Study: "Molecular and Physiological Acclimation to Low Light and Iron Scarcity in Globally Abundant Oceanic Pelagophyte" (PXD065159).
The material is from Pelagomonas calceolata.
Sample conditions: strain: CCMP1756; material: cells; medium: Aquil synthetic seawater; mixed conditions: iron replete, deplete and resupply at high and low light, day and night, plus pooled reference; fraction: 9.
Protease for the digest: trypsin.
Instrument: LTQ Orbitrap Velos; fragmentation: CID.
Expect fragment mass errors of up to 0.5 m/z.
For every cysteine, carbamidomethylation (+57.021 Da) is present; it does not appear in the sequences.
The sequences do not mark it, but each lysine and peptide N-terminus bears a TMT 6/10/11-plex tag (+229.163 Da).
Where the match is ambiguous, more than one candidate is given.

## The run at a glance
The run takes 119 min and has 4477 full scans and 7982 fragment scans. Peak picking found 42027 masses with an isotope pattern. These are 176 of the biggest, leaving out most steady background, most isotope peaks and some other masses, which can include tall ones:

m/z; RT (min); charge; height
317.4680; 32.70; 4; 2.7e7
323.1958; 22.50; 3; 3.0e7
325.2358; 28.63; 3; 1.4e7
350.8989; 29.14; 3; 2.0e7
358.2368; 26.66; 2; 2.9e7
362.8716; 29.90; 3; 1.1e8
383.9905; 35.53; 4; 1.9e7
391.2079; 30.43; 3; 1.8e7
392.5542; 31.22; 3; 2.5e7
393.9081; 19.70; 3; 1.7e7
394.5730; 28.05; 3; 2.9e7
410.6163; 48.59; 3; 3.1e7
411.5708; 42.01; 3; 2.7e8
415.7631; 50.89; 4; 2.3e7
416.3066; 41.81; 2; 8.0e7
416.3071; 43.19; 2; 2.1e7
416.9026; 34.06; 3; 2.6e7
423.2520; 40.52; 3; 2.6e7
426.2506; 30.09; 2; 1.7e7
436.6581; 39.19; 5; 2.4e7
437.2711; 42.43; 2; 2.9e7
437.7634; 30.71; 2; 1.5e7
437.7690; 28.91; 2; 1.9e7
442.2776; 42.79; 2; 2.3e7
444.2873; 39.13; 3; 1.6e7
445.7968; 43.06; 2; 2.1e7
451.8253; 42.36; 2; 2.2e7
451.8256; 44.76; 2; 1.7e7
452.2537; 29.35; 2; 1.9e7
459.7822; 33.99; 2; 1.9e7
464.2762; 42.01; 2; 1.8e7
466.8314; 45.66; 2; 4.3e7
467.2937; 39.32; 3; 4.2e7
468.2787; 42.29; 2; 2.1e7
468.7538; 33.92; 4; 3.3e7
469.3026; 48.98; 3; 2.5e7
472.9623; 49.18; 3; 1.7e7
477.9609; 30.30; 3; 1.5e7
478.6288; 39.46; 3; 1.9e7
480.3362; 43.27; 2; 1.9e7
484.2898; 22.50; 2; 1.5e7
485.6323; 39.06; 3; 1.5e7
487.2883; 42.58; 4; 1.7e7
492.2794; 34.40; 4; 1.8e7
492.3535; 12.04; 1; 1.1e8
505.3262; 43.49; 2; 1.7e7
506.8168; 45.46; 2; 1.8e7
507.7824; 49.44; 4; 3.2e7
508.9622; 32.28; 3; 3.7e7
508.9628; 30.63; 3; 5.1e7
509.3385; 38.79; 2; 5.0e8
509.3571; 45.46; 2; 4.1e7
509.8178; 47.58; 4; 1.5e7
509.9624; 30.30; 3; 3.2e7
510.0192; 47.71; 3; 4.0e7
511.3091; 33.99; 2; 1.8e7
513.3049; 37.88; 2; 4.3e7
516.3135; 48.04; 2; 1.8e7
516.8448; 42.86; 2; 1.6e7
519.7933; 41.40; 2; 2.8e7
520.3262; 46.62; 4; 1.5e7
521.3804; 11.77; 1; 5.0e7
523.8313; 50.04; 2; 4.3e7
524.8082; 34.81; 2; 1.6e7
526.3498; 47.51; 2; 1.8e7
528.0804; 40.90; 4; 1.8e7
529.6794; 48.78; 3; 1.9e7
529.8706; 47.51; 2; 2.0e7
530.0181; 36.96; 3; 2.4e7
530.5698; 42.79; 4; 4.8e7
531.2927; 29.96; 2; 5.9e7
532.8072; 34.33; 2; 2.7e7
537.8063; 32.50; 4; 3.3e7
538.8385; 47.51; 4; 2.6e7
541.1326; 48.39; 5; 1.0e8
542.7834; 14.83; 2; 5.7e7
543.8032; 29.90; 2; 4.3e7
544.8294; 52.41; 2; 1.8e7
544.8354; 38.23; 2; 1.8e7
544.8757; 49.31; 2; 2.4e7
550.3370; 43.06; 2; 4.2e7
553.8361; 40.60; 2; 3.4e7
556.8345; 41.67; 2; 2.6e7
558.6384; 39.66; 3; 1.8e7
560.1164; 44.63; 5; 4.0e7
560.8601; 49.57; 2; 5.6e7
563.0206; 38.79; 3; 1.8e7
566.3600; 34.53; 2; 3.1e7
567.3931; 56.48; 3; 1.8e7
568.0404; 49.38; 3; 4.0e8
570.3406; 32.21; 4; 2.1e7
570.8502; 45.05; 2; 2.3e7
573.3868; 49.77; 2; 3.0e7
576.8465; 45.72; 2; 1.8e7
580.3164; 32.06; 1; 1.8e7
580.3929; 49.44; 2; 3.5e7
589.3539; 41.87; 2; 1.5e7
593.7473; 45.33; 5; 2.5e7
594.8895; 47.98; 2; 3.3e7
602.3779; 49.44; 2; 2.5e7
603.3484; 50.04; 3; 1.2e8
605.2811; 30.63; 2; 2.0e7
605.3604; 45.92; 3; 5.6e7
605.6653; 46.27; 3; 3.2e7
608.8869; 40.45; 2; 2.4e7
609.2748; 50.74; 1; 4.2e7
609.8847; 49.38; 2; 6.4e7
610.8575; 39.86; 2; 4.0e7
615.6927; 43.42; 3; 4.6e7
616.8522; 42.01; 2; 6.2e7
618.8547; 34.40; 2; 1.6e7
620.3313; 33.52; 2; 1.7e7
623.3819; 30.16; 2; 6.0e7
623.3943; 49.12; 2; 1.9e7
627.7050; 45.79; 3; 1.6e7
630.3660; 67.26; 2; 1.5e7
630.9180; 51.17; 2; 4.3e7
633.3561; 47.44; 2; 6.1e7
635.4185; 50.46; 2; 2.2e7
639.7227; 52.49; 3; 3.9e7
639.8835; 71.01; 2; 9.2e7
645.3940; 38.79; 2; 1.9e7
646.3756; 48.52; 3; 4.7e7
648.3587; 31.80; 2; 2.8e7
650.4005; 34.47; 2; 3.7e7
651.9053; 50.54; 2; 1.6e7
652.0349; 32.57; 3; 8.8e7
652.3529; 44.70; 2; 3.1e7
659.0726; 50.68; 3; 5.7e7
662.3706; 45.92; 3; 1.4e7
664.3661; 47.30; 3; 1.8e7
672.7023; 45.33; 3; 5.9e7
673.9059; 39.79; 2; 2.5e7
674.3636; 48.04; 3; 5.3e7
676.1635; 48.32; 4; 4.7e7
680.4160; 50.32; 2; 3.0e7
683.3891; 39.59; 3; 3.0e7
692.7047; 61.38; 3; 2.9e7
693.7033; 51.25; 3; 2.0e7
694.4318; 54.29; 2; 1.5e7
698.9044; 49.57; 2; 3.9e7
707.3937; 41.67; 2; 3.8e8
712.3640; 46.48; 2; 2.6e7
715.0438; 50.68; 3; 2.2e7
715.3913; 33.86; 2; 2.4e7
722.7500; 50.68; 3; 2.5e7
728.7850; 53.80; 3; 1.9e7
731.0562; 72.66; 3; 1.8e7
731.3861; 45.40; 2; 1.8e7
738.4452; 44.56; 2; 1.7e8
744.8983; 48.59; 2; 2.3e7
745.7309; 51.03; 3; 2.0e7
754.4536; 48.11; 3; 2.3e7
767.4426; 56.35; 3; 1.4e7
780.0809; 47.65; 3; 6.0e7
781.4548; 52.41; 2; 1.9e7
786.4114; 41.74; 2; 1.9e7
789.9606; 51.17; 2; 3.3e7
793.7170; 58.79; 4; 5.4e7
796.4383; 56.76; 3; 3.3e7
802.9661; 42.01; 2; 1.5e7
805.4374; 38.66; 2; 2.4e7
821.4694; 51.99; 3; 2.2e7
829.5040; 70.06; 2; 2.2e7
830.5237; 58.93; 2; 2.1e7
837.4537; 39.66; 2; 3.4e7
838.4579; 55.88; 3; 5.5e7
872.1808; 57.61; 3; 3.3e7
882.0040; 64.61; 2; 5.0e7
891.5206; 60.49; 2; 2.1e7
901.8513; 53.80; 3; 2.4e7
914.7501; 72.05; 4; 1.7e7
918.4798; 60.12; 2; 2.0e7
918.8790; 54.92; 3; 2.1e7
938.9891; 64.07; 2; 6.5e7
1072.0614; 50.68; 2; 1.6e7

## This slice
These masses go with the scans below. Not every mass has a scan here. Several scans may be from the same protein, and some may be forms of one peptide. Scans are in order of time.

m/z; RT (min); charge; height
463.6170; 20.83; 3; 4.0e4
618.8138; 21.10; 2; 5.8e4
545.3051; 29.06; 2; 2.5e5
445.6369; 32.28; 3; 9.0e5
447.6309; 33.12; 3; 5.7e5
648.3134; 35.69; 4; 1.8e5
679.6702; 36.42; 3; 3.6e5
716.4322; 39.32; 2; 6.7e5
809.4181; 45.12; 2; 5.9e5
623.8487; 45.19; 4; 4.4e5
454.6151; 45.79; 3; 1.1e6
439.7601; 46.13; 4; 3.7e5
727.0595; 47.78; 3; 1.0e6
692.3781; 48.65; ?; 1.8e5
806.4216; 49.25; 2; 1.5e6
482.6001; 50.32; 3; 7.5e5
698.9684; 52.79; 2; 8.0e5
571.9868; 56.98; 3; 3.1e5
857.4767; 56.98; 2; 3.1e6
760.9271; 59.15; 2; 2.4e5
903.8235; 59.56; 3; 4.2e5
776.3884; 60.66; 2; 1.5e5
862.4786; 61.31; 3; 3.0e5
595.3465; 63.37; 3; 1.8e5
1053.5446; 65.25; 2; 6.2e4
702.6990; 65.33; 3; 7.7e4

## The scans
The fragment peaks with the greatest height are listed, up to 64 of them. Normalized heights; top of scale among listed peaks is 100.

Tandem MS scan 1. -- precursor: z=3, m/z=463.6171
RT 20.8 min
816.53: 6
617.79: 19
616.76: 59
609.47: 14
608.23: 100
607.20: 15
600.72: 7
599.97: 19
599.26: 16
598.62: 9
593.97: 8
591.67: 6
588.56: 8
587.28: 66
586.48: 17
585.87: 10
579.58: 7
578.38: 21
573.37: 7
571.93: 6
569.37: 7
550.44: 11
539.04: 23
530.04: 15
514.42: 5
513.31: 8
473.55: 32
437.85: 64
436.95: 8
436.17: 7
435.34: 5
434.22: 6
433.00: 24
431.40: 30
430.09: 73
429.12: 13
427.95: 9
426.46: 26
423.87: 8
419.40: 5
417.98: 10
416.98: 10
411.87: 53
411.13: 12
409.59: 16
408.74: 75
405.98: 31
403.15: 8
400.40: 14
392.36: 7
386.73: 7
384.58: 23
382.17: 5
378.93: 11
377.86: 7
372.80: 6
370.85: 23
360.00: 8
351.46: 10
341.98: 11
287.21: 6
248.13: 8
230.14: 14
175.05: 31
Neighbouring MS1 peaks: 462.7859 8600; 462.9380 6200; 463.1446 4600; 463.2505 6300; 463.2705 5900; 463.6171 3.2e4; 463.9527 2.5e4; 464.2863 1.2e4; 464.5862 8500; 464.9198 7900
Assignments: [(175.05, "y1"), (573.37, "y4"), (287.21, "y4++"), (587.28, "b1"), (351.46, "b2++"), (816.53, "b3"), (408.74, "b3++"), (473.55, "b4++"), (530.04, "b5++"), (608.23, "b6++"), (405.98, "b6+++")]
Candidate: KNDELRR
Conf.: 0.70
From: Uncharacterized protein (PCAL00307_LOCUS5914, A0A7S3ZQQ3), if the peptide is right

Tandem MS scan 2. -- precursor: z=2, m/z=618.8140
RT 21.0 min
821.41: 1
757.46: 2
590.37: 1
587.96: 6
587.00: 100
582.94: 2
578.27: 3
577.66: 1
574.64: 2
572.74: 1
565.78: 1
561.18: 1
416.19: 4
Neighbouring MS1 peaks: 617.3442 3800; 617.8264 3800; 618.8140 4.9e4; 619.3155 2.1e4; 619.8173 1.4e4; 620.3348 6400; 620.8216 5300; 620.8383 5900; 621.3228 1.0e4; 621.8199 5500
Assignments: [(416.19, "b2")]
Candidate: ADASGVNM[+15.9949]AR
Conf.: 0.60
From: Mitochondrial pyruvate carrier (PECAL_1P06710, A0A8J2WT15), if the peptide is right

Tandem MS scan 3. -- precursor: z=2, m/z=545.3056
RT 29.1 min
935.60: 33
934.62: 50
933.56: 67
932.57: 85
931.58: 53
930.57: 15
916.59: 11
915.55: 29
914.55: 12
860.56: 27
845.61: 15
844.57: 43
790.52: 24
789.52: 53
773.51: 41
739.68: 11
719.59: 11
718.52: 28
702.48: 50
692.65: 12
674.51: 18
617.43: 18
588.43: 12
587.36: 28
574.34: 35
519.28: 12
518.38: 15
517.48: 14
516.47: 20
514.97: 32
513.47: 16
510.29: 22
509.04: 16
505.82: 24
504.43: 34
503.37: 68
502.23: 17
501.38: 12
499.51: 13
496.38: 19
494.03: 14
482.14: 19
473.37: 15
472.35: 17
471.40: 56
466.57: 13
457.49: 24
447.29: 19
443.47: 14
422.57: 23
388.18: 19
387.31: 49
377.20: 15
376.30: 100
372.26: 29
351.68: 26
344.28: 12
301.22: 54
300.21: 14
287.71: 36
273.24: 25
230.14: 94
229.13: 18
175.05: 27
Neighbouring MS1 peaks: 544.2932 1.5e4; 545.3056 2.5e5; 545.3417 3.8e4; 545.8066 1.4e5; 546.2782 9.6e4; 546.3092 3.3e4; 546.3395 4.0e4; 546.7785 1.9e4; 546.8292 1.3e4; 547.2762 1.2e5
Assignments: [(175.05, "y1"), (516.47, "y5"), (587.36, "y6"), (718.52, "y7"), (789.52, "y8"), (301.22, "b1"), (372.26, "b2"), (503.37, "b3"), (574.34, "b4"), (702.48, "b5"), (773.51, "b6"), (844.57, "b7"), (915.55, "b8"), (300.21, "y3-NH3"), (273.24, "a1"), (344.28, "a2"), (588.43, "y6 isotope"), (719.59, "y7 isotope"), (790.52, "y8 isotope"), (845.61, "b7 isotope"), (916.59, "b8 isotope")]
Candidate: AAMAQAAAR
Conf.: 0.99
From: Pre-mRNA polyadenylation factor Fip1 domain-containing protein (PECAL_3P02010, A0A8J2SHE0)

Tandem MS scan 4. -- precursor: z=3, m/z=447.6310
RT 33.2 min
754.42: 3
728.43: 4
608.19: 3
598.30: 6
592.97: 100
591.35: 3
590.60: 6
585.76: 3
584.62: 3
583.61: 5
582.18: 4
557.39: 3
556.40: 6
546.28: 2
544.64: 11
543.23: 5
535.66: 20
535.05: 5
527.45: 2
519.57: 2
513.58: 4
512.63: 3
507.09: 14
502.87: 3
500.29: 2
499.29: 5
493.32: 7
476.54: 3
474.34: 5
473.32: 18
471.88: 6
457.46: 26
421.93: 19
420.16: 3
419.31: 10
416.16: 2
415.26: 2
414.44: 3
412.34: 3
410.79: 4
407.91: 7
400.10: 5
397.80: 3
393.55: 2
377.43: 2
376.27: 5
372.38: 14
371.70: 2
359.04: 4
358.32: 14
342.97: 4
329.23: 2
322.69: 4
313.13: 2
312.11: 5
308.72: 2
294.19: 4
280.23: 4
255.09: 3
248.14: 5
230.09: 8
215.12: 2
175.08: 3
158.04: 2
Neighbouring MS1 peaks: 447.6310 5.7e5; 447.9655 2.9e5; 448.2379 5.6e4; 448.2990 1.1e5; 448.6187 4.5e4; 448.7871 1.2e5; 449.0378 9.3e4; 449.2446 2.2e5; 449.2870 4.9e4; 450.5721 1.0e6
Assignments: [(175.08, "y1"), (329.23, "y3"), (499.29, "y5"), (598.30, "y6"), (754.42, "y8"), (372.38, "b3++"), (421.93, "b4++"), (457.46, "b5++"), (507.09, "b6++"), (535.66, "b7++")]
Candidate: KGVVAVGPR
Conf.: 0.99
From: Uncharacterized protein (PECAL_6P05980, A0A8J2X3H0)

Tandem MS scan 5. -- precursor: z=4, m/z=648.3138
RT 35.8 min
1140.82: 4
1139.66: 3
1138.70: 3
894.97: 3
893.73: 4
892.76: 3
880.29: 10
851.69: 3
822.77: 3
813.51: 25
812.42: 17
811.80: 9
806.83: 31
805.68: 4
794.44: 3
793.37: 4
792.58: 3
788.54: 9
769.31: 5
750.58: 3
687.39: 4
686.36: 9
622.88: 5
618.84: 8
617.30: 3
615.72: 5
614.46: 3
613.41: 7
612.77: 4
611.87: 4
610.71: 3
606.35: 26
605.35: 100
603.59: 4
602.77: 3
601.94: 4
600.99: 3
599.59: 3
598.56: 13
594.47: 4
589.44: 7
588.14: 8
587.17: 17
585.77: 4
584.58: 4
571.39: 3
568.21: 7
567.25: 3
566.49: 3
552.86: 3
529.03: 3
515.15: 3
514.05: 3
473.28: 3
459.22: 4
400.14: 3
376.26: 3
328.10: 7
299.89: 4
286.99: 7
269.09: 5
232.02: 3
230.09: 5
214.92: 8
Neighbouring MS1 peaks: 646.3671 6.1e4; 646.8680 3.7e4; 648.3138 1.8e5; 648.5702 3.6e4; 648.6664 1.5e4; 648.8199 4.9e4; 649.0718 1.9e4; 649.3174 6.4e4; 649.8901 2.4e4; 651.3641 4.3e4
Assignments: none
Candidate: no confident match

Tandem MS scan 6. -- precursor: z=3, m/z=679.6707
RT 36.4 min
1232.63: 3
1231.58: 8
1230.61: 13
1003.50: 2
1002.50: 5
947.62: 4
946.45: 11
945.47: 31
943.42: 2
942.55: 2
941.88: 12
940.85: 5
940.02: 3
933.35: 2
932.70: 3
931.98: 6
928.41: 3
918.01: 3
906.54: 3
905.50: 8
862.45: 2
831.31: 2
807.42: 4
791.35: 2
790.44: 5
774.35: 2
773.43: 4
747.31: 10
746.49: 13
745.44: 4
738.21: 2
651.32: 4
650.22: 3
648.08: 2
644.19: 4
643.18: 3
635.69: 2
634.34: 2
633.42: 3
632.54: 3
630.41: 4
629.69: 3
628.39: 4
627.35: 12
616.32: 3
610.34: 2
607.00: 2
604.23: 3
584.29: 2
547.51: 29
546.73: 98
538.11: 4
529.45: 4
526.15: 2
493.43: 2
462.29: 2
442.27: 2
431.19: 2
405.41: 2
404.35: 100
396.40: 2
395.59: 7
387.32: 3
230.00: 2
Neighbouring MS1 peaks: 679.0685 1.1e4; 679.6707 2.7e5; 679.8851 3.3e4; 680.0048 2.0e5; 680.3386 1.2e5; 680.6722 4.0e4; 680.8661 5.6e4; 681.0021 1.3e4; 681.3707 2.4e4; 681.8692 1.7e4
Assignments: [(807.42, "y6"), (404.35, "y6++"), (546.73, "y9++"), (604.23, "y10++"), (746.49, "y13++"), (431.19, "b2"), (773.43, "b5"), (945.47, "b7"), (1002.50, "b8"), (1230.61, "b10"), (931.98, "b15++"), (442.27, "y3-NH3"), (627.35, "y5-NH3"), (905.50, "y7-NH3"), (928.41, "b7-NH3"), (745.44, "a5"), (628.39, "y5-NH3 isotope"), (774.35, "b5 isotope"), (906.54, "y7-NH3 isotope"), (946.45, "b7 isotope"), (1003.50, "b8 isotope"), (1231.58, "b10 isotope")]
Candidate: SNDNLGDGIDYGQQRR
Conf.: 0.99
From: Uncharacterized protein (PECAL_3P25720, A0A8J2WZN8)

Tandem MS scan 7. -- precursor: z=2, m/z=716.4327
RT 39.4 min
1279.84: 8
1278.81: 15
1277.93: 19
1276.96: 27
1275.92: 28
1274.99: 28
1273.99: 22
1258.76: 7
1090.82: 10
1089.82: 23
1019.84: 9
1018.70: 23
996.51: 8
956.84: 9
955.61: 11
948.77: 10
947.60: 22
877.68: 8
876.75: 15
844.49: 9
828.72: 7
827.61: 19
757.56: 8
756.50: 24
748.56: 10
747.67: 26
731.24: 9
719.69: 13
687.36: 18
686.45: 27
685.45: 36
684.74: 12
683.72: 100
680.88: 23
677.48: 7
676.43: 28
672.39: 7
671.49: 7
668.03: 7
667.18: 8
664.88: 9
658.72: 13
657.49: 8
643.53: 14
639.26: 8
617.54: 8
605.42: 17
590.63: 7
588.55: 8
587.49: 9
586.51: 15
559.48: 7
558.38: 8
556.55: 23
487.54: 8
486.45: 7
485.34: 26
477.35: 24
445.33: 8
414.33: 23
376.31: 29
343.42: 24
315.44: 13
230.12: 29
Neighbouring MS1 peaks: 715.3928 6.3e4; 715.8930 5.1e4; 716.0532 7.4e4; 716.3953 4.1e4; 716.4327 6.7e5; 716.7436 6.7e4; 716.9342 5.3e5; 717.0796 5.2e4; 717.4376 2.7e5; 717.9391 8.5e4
Assignments: [(376.31, "y1"), (477.35, "y2"), (605.42, "y3"), (676.43, "y4"), (947.60, "y7"), (1018.70, "y8"), (343.42, "b1"), (414.33, "b2"), (485.34, "b3"), (556.55, "b4"), (685.45, "b5"), (756.50, "b6"), (827.61, "b7"), (955.61, "b8"), (315.44, "a1"), (657.49, "a5"), (486.45, "b3 isotope"), (677.48, "y4 isotope"), (757.56, "b6 isotope"), (828.72, "b7 isotope"), (948.77, "y7 isotope"), (1019.84, "y8 isotope")]
Candidate: LAAAEAAQTK
Conf.: 0.99
From: Uncharacterized protein (PECAL_1P17830, A0A8J2S7F7)

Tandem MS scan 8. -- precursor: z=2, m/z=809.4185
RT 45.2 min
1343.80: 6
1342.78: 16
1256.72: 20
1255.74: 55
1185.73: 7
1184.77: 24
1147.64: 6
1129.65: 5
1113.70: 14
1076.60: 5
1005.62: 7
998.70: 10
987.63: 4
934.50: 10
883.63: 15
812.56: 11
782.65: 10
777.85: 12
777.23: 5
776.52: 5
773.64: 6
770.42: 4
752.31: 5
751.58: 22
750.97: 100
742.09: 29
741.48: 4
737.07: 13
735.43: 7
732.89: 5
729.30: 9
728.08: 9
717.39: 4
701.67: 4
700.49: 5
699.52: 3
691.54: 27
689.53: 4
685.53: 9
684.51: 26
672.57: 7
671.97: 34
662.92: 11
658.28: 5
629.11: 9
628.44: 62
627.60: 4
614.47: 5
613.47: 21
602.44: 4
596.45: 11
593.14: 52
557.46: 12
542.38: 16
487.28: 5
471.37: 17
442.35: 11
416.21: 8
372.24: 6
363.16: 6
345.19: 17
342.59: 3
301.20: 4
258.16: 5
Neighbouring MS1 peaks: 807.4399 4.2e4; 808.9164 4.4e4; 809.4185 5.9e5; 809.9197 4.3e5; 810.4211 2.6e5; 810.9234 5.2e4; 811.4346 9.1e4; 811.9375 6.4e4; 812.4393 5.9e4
Assignments: [(363.16, "y4"), (735.43, "y8"), (934.50, "y10"), (1005.62, "y11"), (1076.60, "y12"), (1147.64, "y13"), (301.20, "b1"), (372.24, "b2"), (471.37, "b3"), (542.38, "b4"), (613.47, "b5"), (684.51, "b6"), (812.56, "b7"), (883.63, "b8"), (998.70, "b9"), (1113.70, "b10"), (1184.77, "b11"), (1255.74, "b12"), (1342.78, "b13"), (258.16, "y3-H2O"), (345.19, "y4-H2O"), (416.21, "y5-H2O"), (487.28, "y6-H2O"), (602.44, "y7-H2O"), (717.39, "y8-H2O"), (987.63, "y11-H2O"), (1129.65, "y13-H2O"), (596.45, "b5-NH3"), (614.47, "b5 isotope"), (685.53, "b6 isotope"), (1185.73, "b11 isotope"), (1256.72, "b12 isotope"), (1343.80, "b13 isotope")]
Candidate: AAVAAAQADDAASGTV
Conf.: 0.99
From: Kinesin-like protein (PCAL00307_LOCUS3895, A0A7S3ZNH0)

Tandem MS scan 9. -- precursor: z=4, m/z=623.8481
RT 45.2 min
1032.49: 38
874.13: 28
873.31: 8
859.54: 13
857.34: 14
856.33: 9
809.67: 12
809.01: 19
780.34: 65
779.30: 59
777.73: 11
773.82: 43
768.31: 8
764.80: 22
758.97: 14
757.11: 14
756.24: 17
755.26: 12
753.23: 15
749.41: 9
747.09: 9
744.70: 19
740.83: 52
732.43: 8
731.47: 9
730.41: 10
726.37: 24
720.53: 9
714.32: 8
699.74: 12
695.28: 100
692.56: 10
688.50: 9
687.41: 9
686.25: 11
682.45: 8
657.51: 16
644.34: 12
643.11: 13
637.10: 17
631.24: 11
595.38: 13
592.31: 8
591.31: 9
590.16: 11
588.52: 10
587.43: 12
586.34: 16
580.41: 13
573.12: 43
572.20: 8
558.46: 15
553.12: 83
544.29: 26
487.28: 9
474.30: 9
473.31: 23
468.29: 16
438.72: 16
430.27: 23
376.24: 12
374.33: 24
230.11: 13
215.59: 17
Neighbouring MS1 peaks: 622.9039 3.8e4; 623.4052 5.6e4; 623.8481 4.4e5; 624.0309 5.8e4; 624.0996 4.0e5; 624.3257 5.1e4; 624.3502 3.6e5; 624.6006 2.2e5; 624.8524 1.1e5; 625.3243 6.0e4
Assignments: [(374.33, "y6++"), (553.12, "y9++"), (487.28, "b3"), (544.29, "b4"), (657.51, "b5"), (695.28, "b10++"), (744.70, "b11++"), (809.01, "b12++"), (740.83, "b17+++"), (773.82, "b18+++"), (430.27, "y3 or b2"), (730.41, "y6-NH3 or a6"), (1032.49, "y17++ or b16++")]
Candidate: SIGGLTSAKDVEETTDRVR
Conf.: 0.99
From: DUF4349 domain-containing protein (PCAL00307_LOCUS21339, A0A7S4EDT4)

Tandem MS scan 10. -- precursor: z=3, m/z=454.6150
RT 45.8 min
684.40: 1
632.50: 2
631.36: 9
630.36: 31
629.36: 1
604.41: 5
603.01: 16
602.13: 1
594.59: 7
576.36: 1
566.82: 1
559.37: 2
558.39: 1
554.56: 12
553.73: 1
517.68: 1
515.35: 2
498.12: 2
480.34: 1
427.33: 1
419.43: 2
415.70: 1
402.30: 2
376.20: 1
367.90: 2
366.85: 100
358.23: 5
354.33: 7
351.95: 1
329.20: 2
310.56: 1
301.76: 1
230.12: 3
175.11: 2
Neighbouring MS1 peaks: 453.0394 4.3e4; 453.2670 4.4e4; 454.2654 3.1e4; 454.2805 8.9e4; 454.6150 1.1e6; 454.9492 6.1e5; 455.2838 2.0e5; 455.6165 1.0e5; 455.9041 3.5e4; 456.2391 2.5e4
Assignments: [(366.85, "y4++"), (329.20, "b1"), (630.36, "b3"), (594.59, "b6++"), (631.36, "b3 isotope")]
Candidate: VWDISKR
Conf.: 0.98
From: Coatomer subunit alpha (PECAL_5P09340, A0A8J2X1H8)

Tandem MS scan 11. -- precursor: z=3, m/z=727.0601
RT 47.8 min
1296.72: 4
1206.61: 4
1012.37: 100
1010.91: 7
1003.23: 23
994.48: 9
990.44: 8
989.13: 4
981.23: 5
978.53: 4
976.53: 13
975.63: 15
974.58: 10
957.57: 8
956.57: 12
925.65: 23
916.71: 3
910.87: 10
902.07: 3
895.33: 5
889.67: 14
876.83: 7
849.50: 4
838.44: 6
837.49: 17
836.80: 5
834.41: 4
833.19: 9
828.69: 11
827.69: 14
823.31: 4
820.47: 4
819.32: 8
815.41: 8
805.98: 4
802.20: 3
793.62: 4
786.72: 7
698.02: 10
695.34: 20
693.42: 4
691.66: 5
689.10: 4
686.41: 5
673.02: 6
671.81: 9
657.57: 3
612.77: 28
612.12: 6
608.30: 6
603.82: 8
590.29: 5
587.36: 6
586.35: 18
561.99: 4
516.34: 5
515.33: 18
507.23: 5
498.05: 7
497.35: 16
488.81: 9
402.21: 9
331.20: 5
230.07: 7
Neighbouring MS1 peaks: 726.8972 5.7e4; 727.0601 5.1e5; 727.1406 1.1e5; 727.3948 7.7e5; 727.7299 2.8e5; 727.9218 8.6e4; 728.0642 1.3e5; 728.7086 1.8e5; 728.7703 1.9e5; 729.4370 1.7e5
Assignments: [(507.23, "y4"), (608.30, "y5"), (837.49, "y7"), (561.99, "y9++"), (612.77, "y10++"), (833.19, "y14++"), (889.67, "y15++"), (331.20, "b1"), (402.21, "b2"), (515.33, "b3"), (586.35, "b4"), (956.57, "b7"), (671.81, "b10++"), (910.87, "b14++"), (974.58, "b15++"), (1003.23, "b16++"), (590.29, "y5-H2O"), (819.32, "y7-H2O"), (1206.61, "y10-NH3"), (686.41, "a5"), (497.35, "b3-H2O or y8++"), (994.48, "b16-NH3++ or b16-H2O++"), (516.34, "b3 isotope"), (587.36, "b4 isotope"), (838.44, "y7 isotope"), (957.57, "b7 isotope")]
Candidate: TALAQLETERQTTFQGR
Conf.: 0.99
From: Clathrin light chain (PCAL00307_LOCUS15745, A0A7S4A0Q5)

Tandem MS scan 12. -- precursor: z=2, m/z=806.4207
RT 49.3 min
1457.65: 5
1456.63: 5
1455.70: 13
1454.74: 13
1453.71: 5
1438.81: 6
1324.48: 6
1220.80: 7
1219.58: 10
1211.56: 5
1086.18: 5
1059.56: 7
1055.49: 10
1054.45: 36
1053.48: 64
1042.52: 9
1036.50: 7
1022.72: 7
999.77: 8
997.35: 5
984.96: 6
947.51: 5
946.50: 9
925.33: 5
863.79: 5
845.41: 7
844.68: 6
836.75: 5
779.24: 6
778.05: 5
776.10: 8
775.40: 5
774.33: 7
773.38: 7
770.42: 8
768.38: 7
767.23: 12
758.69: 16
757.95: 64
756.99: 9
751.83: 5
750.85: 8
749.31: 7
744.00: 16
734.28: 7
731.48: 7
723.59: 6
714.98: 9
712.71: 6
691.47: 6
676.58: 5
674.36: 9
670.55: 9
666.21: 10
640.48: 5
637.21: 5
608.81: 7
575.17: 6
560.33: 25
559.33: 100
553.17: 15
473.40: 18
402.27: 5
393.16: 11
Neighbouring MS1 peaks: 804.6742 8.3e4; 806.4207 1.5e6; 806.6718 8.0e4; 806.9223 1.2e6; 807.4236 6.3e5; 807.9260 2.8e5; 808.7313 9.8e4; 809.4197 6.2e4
Assignments: [(559.33, "y5"), (674.36, "y6"), (731.48, "y7"), (845.41, "y8"), (946.50, "y9"), (1059.56, "y10"), (1219.58, "y11"), (393.16, "b1"), (553.17, "b2"), (666.21, "b3"), (767.23, "b4"), (1053.48, "b7"), (1211.56, "b9"), (1324.48, "b10"), (1042.52, "y10-NH3"), (749.31, "b4-H2O"), (1036.50, "b7-NH3"), (560.33, "y5 isotope"), (768.38, "b4 isotope"), (947.51, "y9 isotope"), (1054.45, "b7 isotope")]
Candidate: YCLTNGDTGIIR
Conf.: 0.99
From: Coatomer subunit alpha (PECAL_5P09340, A0A8J2X1H8)

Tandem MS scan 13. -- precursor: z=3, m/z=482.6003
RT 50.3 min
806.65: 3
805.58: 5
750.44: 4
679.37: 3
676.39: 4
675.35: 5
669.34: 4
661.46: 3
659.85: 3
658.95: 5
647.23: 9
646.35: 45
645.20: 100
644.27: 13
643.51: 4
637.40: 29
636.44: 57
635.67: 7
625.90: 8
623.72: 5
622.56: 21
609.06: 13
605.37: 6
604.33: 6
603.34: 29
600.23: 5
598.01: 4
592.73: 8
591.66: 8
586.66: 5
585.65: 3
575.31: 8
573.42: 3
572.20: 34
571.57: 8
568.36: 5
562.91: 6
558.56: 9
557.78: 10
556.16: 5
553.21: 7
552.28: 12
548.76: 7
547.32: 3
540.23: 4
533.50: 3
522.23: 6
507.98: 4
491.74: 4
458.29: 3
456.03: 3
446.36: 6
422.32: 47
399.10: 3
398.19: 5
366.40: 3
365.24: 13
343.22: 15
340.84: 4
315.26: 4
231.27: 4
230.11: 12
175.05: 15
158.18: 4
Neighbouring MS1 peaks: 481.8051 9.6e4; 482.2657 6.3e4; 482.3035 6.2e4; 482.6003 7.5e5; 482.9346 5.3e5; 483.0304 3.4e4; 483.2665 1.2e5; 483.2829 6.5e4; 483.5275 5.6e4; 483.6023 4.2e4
Assignments: none
Candidate: no peptide assigned

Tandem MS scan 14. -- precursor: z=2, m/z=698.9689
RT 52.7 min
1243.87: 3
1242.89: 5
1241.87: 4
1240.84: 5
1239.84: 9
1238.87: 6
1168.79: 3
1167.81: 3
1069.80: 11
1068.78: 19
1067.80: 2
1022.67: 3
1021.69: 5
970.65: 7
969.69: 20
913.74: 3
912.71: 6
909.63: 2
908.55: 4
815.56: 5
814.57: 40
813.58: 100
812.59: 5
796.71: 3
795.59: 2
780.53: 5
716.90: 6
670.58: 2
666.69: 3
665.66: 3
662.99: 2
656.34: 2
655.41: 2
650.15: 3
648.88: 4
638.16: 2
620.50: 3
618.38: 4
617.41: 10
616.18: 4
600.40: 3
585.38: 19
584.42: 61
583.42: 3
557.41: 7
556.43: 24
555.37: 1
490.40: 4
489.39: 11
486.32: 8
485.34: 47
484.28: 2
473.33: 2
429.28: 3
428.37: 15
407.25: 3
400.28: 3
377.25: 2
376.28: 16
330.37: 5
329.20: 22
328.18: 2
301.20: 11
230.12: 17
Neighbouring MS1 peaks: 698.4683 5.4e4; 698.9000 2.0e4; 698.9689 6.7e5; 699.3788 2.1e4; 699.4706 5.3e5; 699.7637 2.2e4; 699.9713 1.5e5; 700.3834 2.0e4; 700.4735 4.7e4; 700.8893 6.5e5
Assignments: [(376.28, "y1"), (489.39, "y2"), (617.41, "y3"), (813.58, "y5"), (407.25, "y5++"), (912.71, "y6"), (969.69, "y7"), (1068.78, "y8"), (329.20, "b1"), (428.37, "b2"), (485.34, "b3"), (584.42, "b4"), (780.53, "b6"), (908.55, "b7"), (1021.69, "b8"), (600.40, "y3-NH3"), (795.59, "y5-H2O"), (301.20, "a1"), (400.28, "a2"), (556.43, "a4"), (377.25, "y1 isotope"), (429.28, "b2 isotope"), (486.32, "b3 isotope"), (490.40, "y2 isotope"), (585.38, "b4 isotope"), (618.38, "y3 isotope"), (814.57, "y5 isotope"), (909.63, "b7 isotope"), (913.74, "y6 isotope"), (970.65, "y7 isotope"), (1022.67, "b8 isotope"), (1069.80, "y8 isotope")]
Candidate: VVGVPVQLK
Conf.: 0.99
From: Uncharacterized protein (PCAL00307_LOCUS14555, A0A7S3ZZF7)

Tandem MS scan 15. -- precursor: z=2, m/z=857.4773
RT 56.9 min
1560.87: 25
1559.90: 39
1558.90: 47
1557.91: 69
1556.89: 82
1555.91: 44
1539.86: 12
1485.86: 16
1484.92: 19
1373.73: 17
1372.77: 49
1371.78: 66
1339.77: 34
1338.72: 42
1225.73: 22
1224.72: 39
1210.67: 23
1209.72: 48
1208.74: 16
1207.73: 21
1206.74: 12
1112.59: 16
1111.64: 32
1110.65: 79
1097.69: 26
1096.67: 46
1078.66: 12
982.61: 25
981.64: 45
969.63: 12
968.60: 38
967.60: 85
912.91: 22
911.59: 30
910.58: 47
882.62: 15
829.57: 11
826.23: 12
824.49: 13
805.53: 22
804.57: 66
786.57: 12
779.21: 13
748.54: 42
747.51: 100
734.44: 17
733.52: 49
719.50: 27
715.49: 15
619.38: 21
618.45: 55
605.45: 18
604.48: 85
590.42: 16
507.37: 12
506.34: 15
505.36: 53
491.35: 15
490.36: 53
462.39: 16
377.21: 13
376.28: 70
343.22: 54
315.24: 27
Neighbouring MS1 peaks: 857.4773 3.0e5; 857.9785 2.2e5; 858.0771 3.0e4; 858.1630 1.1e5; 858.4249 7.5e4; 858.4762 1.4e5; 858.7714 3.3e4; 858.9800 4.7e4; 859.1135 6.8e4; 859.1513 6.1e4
Assignments: [(376.28, "y1"), (505.36, "y2"), (604.48, "y3"), (733.52, "y4"), (804.57, "y5"), (967.60, "y6"), (1096.67, "y7"), (1224.72, "y8"), (1371.78, "y9"), (343.22, "b1"), (490.36, "b2"), (618.45, "b3"), (747.51, "b4"), (910.58, "b5"), (981.64, "b6"), (1110.65, "b7"), (1209.72, "b8"), (1338.72, "b9"), (715.49, "y4-H2O"), (786.57, "y5-H2O"), (1078.66, "y7-H2O"), (1206.74, "y8-H2O"), (1207.73, "y8-NH3"), (315.24, "a1"), (462.39, "a2"), (590.42, "a3"), (719.50, "a4"), (882.62, "a5"), (377.21, "y1 isotope"), (491.35, "b2 isotope"), (506.34, "y2 isotope"), (605.45, "y3 isotope"), (619.38, "b3 isotope"), (734.44, "y4 isotope"), (748.54, "b4 isotope"), (805.53, "y5 isotope"), (911.59, "b5 isotope"), (968.60, "y6 isotope"), (982.61, "b6 isotope"), (1097.69, "y7 isotope"), (1111.64, "b7 isotope"), (1208.74, "y8-NH3 isotope"), (1210.67, "b8 isotope"), (1225.73, "y8 isotope"), (1339.77, "b9 isotope"), (1372.77, "y9 isotope")]
Candidate: LFQEYAEVEK
Conf.: 0.99
From: Photosystem II lipoprotein Psb27 (PCAL00307_LOCUS5419, A0A7S3ZPN6)

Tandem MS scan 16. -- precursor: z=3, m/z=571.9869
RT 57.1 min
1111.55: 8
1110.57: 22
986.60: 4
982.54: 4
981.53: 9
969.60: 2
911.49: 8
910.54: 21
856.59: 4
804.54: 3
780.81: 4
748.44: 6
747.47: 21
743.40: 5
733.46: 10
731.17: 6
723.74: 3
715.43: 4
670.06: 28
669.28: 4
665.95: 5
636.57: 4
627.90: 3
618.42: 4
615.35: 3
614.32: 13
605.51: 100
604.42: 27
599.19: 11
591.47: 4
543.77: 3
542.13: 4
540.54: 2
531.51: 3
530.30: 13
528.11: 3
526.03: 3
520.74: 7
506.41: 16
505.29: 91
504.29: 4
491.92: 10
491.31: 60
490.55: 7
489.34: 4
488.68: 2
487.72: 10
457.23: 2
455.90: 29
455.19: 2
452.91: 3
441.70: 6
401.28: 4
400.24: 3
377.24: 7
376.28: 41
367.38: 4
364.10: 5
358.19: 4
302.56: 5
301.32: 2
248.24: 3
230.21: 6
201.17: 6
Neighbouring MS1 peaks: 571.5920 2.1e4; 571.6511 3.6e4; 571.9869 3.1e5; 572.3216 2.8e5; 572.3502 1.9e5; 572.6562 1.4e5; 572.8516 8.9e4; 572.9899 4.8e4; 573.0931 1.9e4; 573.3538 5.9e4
The same neutral mass as scan 15, in a different charge state and at about the same time. The peaks in common include that scan's b5, b6, b7, y1, y2, y3, y4 and y5.
Assignments: [(376.28, "y1"), (505.29, "y2"), (604.42, "y3"), (733.46, "y4"), (804.54, "y5"), (618.42, "b3"), (747.47, "b4"), (910.54, "b5"), (455.90, "b5++"), (981.53, "b6"), (491.31, "b6++"), (1110.57, "b7"), (605.51, "b8++"), (670.06, "b9++"), (715.43, "y4-H2O"), (377.24, "y1 isotope"), (506.41, "y2 isotope"), (748.44, "b4 isotope"), (911.49, "b5 isotope"), (982.54, "b6 isotope"), (1111.55, "b7 isotope")]
Candidate: LFQEYAEVEK
Conf.: 0.99
From: Photosystem II lipoprotein Psb27 (PCAL00307_LOCUS5419, A0A7S3ZPN6)

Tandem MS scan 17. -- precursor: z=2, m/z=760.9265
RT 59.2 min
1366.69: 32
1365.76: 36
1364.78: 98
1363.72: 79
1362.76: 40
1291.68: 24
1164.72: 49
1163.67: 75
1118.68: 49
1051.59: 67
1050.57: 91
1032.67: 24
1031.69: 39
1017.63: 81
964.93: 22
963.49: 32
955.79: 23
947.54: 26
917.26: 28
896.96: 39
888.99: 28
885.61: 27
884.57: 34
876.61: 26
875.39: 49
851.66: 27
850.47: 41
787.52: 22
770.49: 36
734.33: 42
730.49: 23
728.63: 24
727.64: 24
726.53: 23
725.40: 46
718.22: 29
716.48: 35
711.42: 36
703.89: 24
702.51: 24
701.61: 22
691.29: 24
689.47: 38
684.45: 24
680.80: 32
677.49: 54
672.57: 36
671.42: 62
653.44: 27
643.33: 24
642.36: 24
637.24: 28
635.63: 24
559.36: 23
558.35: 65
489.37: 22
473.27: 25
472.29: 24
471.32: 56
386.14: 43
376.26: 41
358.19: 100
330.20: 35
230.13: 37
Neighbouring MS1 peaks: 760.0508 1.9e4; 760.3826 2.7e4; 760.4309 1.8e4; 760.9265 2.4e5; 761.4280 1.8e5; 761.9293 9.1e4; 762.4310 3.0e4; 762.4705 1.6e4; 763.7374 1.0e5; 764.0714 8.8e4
Assignments: [(637.24, "y5"), (376.26, "y6++"), (850.47, "y7"), (963.49, "y8"), (1050.57, "y9"), (1163.67, "y10"), (358.19, "b1"), (471.32, "b2"), (558.35, "b3"), (671.42, "b4"), (770.49, "b5"), (884.57, "b6"), (1031.69, "b7"), (1118.68, "b8"), (653.44, "b4-H2O"), (330.20, "a1"), (473.27, "y4-NH3 or y8-H2O++"), (559.36, "b3 isotope"), (672.57, "b4 isotope"), (851.66, "y7 isotope"), (1032.67, "b7 isotope"), (1051.59, "y9 isotope"), (1164.72, "y10 isotope")]
Candidate: QISIVNFSPMR
Conf.: 0.99
From: Coatomer subunit alpha (PECAL_5P09340, A0A8J2X1H8)

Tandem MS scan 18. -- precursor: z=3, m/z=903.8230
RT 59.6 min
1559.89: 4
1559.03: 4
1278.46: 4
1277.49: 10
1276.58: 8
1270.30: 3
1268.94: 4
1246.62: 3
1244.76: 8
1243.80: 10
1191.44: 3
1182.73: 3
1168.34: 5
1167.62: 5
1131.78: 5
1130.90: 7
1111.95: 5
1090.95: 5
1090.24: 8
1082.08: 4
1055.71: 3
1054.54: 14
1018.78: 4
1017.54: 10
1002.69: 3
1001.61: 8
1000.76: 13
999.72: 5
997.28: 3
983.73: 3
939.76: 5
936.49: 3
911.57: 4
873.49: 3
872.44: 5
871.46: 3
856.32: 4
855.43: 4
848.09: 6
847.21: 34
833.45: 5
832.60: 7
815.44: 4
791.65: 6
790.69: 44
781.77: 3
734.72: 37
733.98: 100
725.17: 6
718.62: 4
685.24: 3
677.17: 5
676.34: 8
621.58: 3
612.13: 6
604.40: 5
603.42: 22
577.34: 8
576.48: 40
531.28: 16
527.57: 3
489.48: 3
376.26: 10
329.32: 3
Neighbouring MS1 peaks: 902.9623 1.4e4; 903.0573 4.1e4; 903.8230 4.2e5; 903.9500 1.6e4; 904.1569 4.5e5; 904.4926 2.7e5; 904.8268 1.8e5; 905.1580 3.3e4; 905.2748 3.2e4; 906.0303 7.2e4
Assignments: [(685.24, "y7"), (871.46, "y8"), (1243.80, "y12"), (733.98, "b9++"), (790.69, "b10++"), (847.21, "y16++ or b11-H2O++"), (1244.76, "y12 isotope")]
Candidate: KSVDQLHAEIMAGWEAVPGGR
Conf.: 0.55
Alternatives: GVVGDVDFVRM[+15.9949]ISAWRDANK (confidence 0.05)
From: Uncharacterized protein (PECAL_1P19380, A0A8J2WR73), if the peptide is right

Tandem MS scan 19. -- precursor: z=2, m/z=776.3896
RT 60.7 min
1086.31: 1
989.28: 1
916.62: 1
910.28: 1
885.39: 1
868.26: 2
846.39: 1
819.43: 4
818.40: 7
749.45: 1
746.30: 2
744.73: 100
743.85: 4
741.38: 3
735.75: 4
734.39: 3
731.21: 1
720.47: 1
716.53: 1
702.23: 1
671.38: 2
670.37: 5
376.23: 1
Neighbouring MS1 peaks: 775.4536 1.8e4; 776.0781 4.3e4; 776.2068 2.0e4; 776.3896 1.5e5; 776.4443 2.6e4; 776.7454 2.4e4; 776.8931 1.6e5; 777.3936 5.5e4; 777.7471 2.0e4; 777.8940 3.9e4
Assignments: [(818.40, "y6"), (734.39, "b4"), (819.43, "y6 isotope")]
Candidate: EM[+15.9949]IDFVSFYR
Conf.: 0.60
From: Photosystem II lipoprotein Psb27 (PCAL00307_LOCUS5419, A0A7S3ZPN6), if the peptide is right

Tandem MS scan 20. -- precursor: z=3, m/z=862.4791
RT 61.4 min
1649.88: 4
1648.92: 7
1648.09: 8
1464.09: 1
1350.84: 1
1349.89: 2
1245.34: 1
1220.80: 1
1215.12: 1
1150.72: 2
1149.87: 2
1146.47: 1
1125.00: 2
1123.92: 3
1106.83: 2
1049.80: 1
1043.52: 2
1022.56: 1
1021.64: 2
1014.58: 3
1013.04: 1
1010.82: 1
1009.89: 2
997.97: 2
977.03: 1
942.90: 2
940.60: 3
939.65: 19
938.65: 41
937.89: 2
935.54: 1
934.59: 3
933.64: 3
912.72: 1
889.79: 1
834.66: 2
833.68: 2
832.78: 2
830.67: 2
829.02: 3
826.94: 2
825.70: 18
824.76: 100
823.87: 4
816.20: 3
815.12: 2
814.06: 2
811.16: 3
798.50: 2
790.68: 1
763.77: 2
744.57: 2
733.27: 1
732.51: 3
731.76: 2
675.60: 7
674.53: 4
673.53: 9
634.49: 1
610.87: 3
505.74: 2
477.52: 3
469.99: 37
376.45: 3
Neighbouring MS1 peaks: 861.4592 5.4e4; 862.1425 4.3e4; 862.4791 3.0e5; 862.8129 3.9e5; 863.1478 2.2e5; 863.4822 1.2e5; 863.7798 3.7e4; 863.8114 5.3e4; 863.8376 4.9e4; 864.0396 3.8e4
Assignments: [(376.45, "y1"), (477.52, "y2"), (673.53, "y4"), (938.65, "y7"), (469.99, "y7++"), (1009.89, "y8"), (1123.92, "y9"), (933.64, "b7"), (675.60, "b11++"), (1648.09, "b14"), (824.76, "b14++"), (674.53, "y4 isotope"), (939.65, "y7 isotope"), (1010.82, "y8 isotope"), (1125.00, "y9 isotope"), (1648.92, "b14 isotope")]
Candidate: SFDALGLSEAEINAPPAPVTK
Conf.: 0.99
From: Thiaminase-2/PQQC domain-containing protein (PECAL_6P04440, A0A8J2T1W3)

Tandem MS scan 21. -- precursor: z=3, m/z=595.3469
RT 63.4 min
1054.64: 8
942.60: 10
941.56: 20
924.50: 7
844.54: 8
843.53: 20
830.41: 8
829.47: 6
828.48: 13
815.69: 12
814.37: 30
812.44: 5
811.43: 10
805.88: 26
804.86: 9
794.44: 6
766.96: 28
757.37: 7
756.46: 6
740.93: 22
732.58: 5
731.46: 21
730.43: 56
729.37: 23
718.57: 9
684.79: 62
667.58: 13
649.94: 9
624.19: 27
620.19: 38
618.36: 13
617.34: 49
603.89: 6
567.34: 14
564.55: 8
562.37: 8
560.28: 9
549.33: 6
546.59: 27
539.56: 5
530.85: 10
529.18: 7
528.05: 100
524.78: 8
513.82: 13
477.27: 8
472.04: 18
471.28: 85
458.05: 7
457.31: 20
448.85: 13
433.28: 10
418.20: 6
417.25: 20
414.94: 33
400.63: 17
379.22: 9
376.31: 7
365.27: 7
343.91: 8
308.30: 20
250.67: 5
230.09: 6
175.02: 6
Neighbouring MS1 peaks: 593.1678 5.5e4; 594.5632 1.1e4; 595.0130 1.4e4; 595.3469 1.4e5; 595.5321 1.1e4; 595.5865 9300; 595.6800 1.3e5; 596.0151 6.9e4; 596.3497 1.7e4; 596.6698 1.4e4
Assignments: [(175.02, "y1"), (417.25, "y3"), (617.34, "y5"), (730.43, "y6"), (843.53, "y7"), (250.67, "b2++"), (308.30, "b3++"), (343.91, "b4++"), (757.37, "b5"), (379.22, "b5++"), (828.48, "b6"), (414.94, "b6++"), (941.56, "b7"), (471.28, "b7++"), (1054.64, "b8"), (528.05, "b8++"), (620.19, "b10++"), (684.79, "b11++"), (740.93, "b12++"), (805.88, "b13++"), (811.43, "b6-NH3"), (924.50, "b7-NH3"), (418.20, "y3 isotope"), (618.36, "y5 isotope"), (731.46, "y6 isotope"), (812.44, "b6-NH3 isotope"), (829.47, "b6 isotope"), (844.54, "y7 isotope"), (942.60, "b7 isotope")]
Candidate: NRDAAALILAELER
Conf.: 0.99
From: SAP domain-containing protein (PCAL00307_LOCUS2946, A0A7S3ZME0)

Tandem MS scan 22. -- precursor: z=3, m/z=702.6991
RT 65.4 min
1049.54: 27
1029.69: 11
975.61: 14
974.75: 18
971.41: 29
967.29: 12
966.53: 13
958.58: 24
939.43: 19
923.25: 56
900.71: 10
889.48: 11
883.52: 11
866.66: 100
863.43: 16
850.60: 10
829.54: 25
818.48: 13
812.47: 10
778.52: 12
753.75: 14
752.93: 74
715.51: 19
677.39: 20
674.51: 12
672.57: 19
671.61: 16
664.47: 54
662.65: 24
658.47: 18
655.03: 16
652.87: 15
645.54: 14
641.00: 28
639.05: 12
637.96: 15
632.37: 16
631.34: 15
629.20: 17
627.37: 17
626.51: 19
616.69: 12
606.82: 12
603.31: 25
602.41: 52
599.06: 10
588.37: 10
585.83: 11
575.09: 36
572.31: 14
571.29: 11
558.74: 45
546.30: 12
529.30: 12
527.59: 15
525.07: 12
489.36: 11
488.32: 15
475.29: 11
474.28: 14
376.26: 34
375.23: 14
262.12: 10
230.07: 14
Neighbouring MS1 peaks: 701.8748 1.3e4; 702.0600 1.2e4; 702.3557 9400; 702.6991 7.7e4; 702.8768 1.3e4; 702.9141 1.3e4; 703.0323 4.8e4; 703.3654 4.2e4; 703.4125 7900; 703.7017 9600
Assignments: [(262.12, "y2"), (375.23, "y3"), (488.32, "y4"), (602.41, "y5"), (715.51, "y6"), (829.54, "y7"), (958.58, "y8"), (529.30, "y9++"), (677.39, "b4"), (863.43, "b5"), (1049.54, "b7"), (575.09, "b8++"), (752.93, "b11++"), (866.66, "b13++"), (923.25, "b14++"), (966.53, "b15++"), (812.47, "y7-NH3"), (474.28, "b2-NH3"), (603.31, "y5 isotope")]
Candidate: NFGEWGEVENINLISR
Conf.: 0.99
From: Pre-mRNA-splicing factor cwc2 (PECAL_3P27910, A0A8J2X3C5)

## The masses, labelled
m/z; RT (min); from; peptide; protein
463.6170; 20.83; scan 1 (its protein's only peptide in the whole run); KNDELRR (uncertain); Uncharacterized protein (A0A7S3ZQQ3), if the peptide is right (rests on one peptide)
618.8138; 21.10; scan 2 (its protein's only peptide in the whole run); ADASGVNM[+15.9949]AR (uncertain); Mitochondrial pyruvate carrier (A0A8J2WT15), if the peptide is right (rests on one peptide)
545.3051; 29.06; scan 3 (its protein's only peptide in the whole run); AAMAQAAAR; Pre-mRNA polyadenylation factor Fip1 domain-containing protein (A0A8J2SHE0) (rests on one peptide)
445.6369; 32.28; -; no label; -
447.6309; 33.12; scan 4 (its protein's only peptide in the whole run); KGVVAVGPR; Uncharacterized protein (A0A8J2X3H0) (rests on one peptide)
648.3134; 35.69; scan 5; no label; -
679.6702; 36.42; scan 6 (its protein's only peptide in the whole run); SNDNLGDGIDYGQQRR; Uncharacterized protein (A0A8J2WZN8) (rests on one peptide)
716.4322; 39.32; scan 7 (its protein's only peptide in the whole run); LAAAEAAQTK; Uncharacterized protein (A0A8J2S7F7) (rests on one peptide)
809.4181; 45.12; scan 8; AAVAAAQADDAASGTV; Kinesin-like protein (A0A7S3ZNH0)
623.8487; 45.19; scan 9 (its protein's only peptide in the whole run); SIGGLTSAKDVEETTDRVR; DUF4349 domain-containing protein (A0A7S4EDT4) (rests on one peptide)
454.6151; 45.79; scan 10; VWDISKR; Coatomer subunit alpha (A0A8J2X1H8)
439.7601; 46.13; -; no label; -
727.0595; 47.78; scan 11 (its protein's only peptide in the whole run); TALAQLETERQTTFQGR; Clathrin light chain (A0A7S4A0Q5) (rests on one peptide)
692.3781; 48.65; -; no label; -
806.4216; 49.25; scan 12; YCLTNGDTGIIR; Coatomer subunit alpha (A0A8J2X1H8)
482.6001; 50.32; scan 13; no label; -
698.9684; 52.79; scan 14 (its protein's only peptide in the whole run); VVGVPVQLK; Uncharacterized protein (A0A7S3ZZF7) (rests on one peptide)
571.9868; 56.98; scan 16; LFQEYAEVEK; Photosystem II lipoprotein Psb27 (A0A7S3ZPN6)
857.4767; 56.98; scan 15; LFQEYAEVEK; Photosystem II lipoprotein Psb27 (A0A7S3ZPN6)
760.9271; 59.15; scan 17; QISIVNFSPMR; Coatomer subunit alpha (A0A8J2X1H8)
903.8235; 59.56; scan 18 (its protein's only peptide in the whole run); KSVDQLHAEIMAGWEAVPGGR (uncertain); Uncharacterized protein (A0A8J2WR73), if the peptide is right (rests on one peptide)
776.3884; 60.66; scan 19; EM[+15.9949]IDFVSFYR (uncertain); Photosystem II lipoprotein Psb27 (A0A7S3ZPN6), if the peptide is right
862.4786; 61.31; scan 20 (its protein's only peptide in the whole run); SFDALGLSEAEINAPPAPVTK; Thiaminase-2/PQQC domain-containing protein (A0A8J2T1W3) (rests on one peptide)
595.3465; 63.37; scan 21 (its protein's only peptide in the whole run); NRDAAALILAELER; SAP domain-containing protein (A0A7S3ZME0) (rests on one peptide)
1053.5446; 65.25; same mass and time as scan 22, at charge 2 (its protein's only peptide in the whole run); NFGEWGEVENINLISR; Pre-mRNA-splicing factor cwc2 (A0A8J2X3C5) (rests on one peptide)
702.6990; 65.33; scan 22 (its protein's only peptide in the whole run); NFGEWGEVENINLISR; Pre-mRNA-splicing factor cwc2 (A0A8J2X3C5) (rests on one peptide)

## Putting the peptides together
- Scans 10, 12 and 17: 3 peptides of Coatomer subunit alpha (PECAL_5P09340, A0A8J2X1H8). These scans cover residues 295-301, 582-593 and 966-976 of its 1245 residues.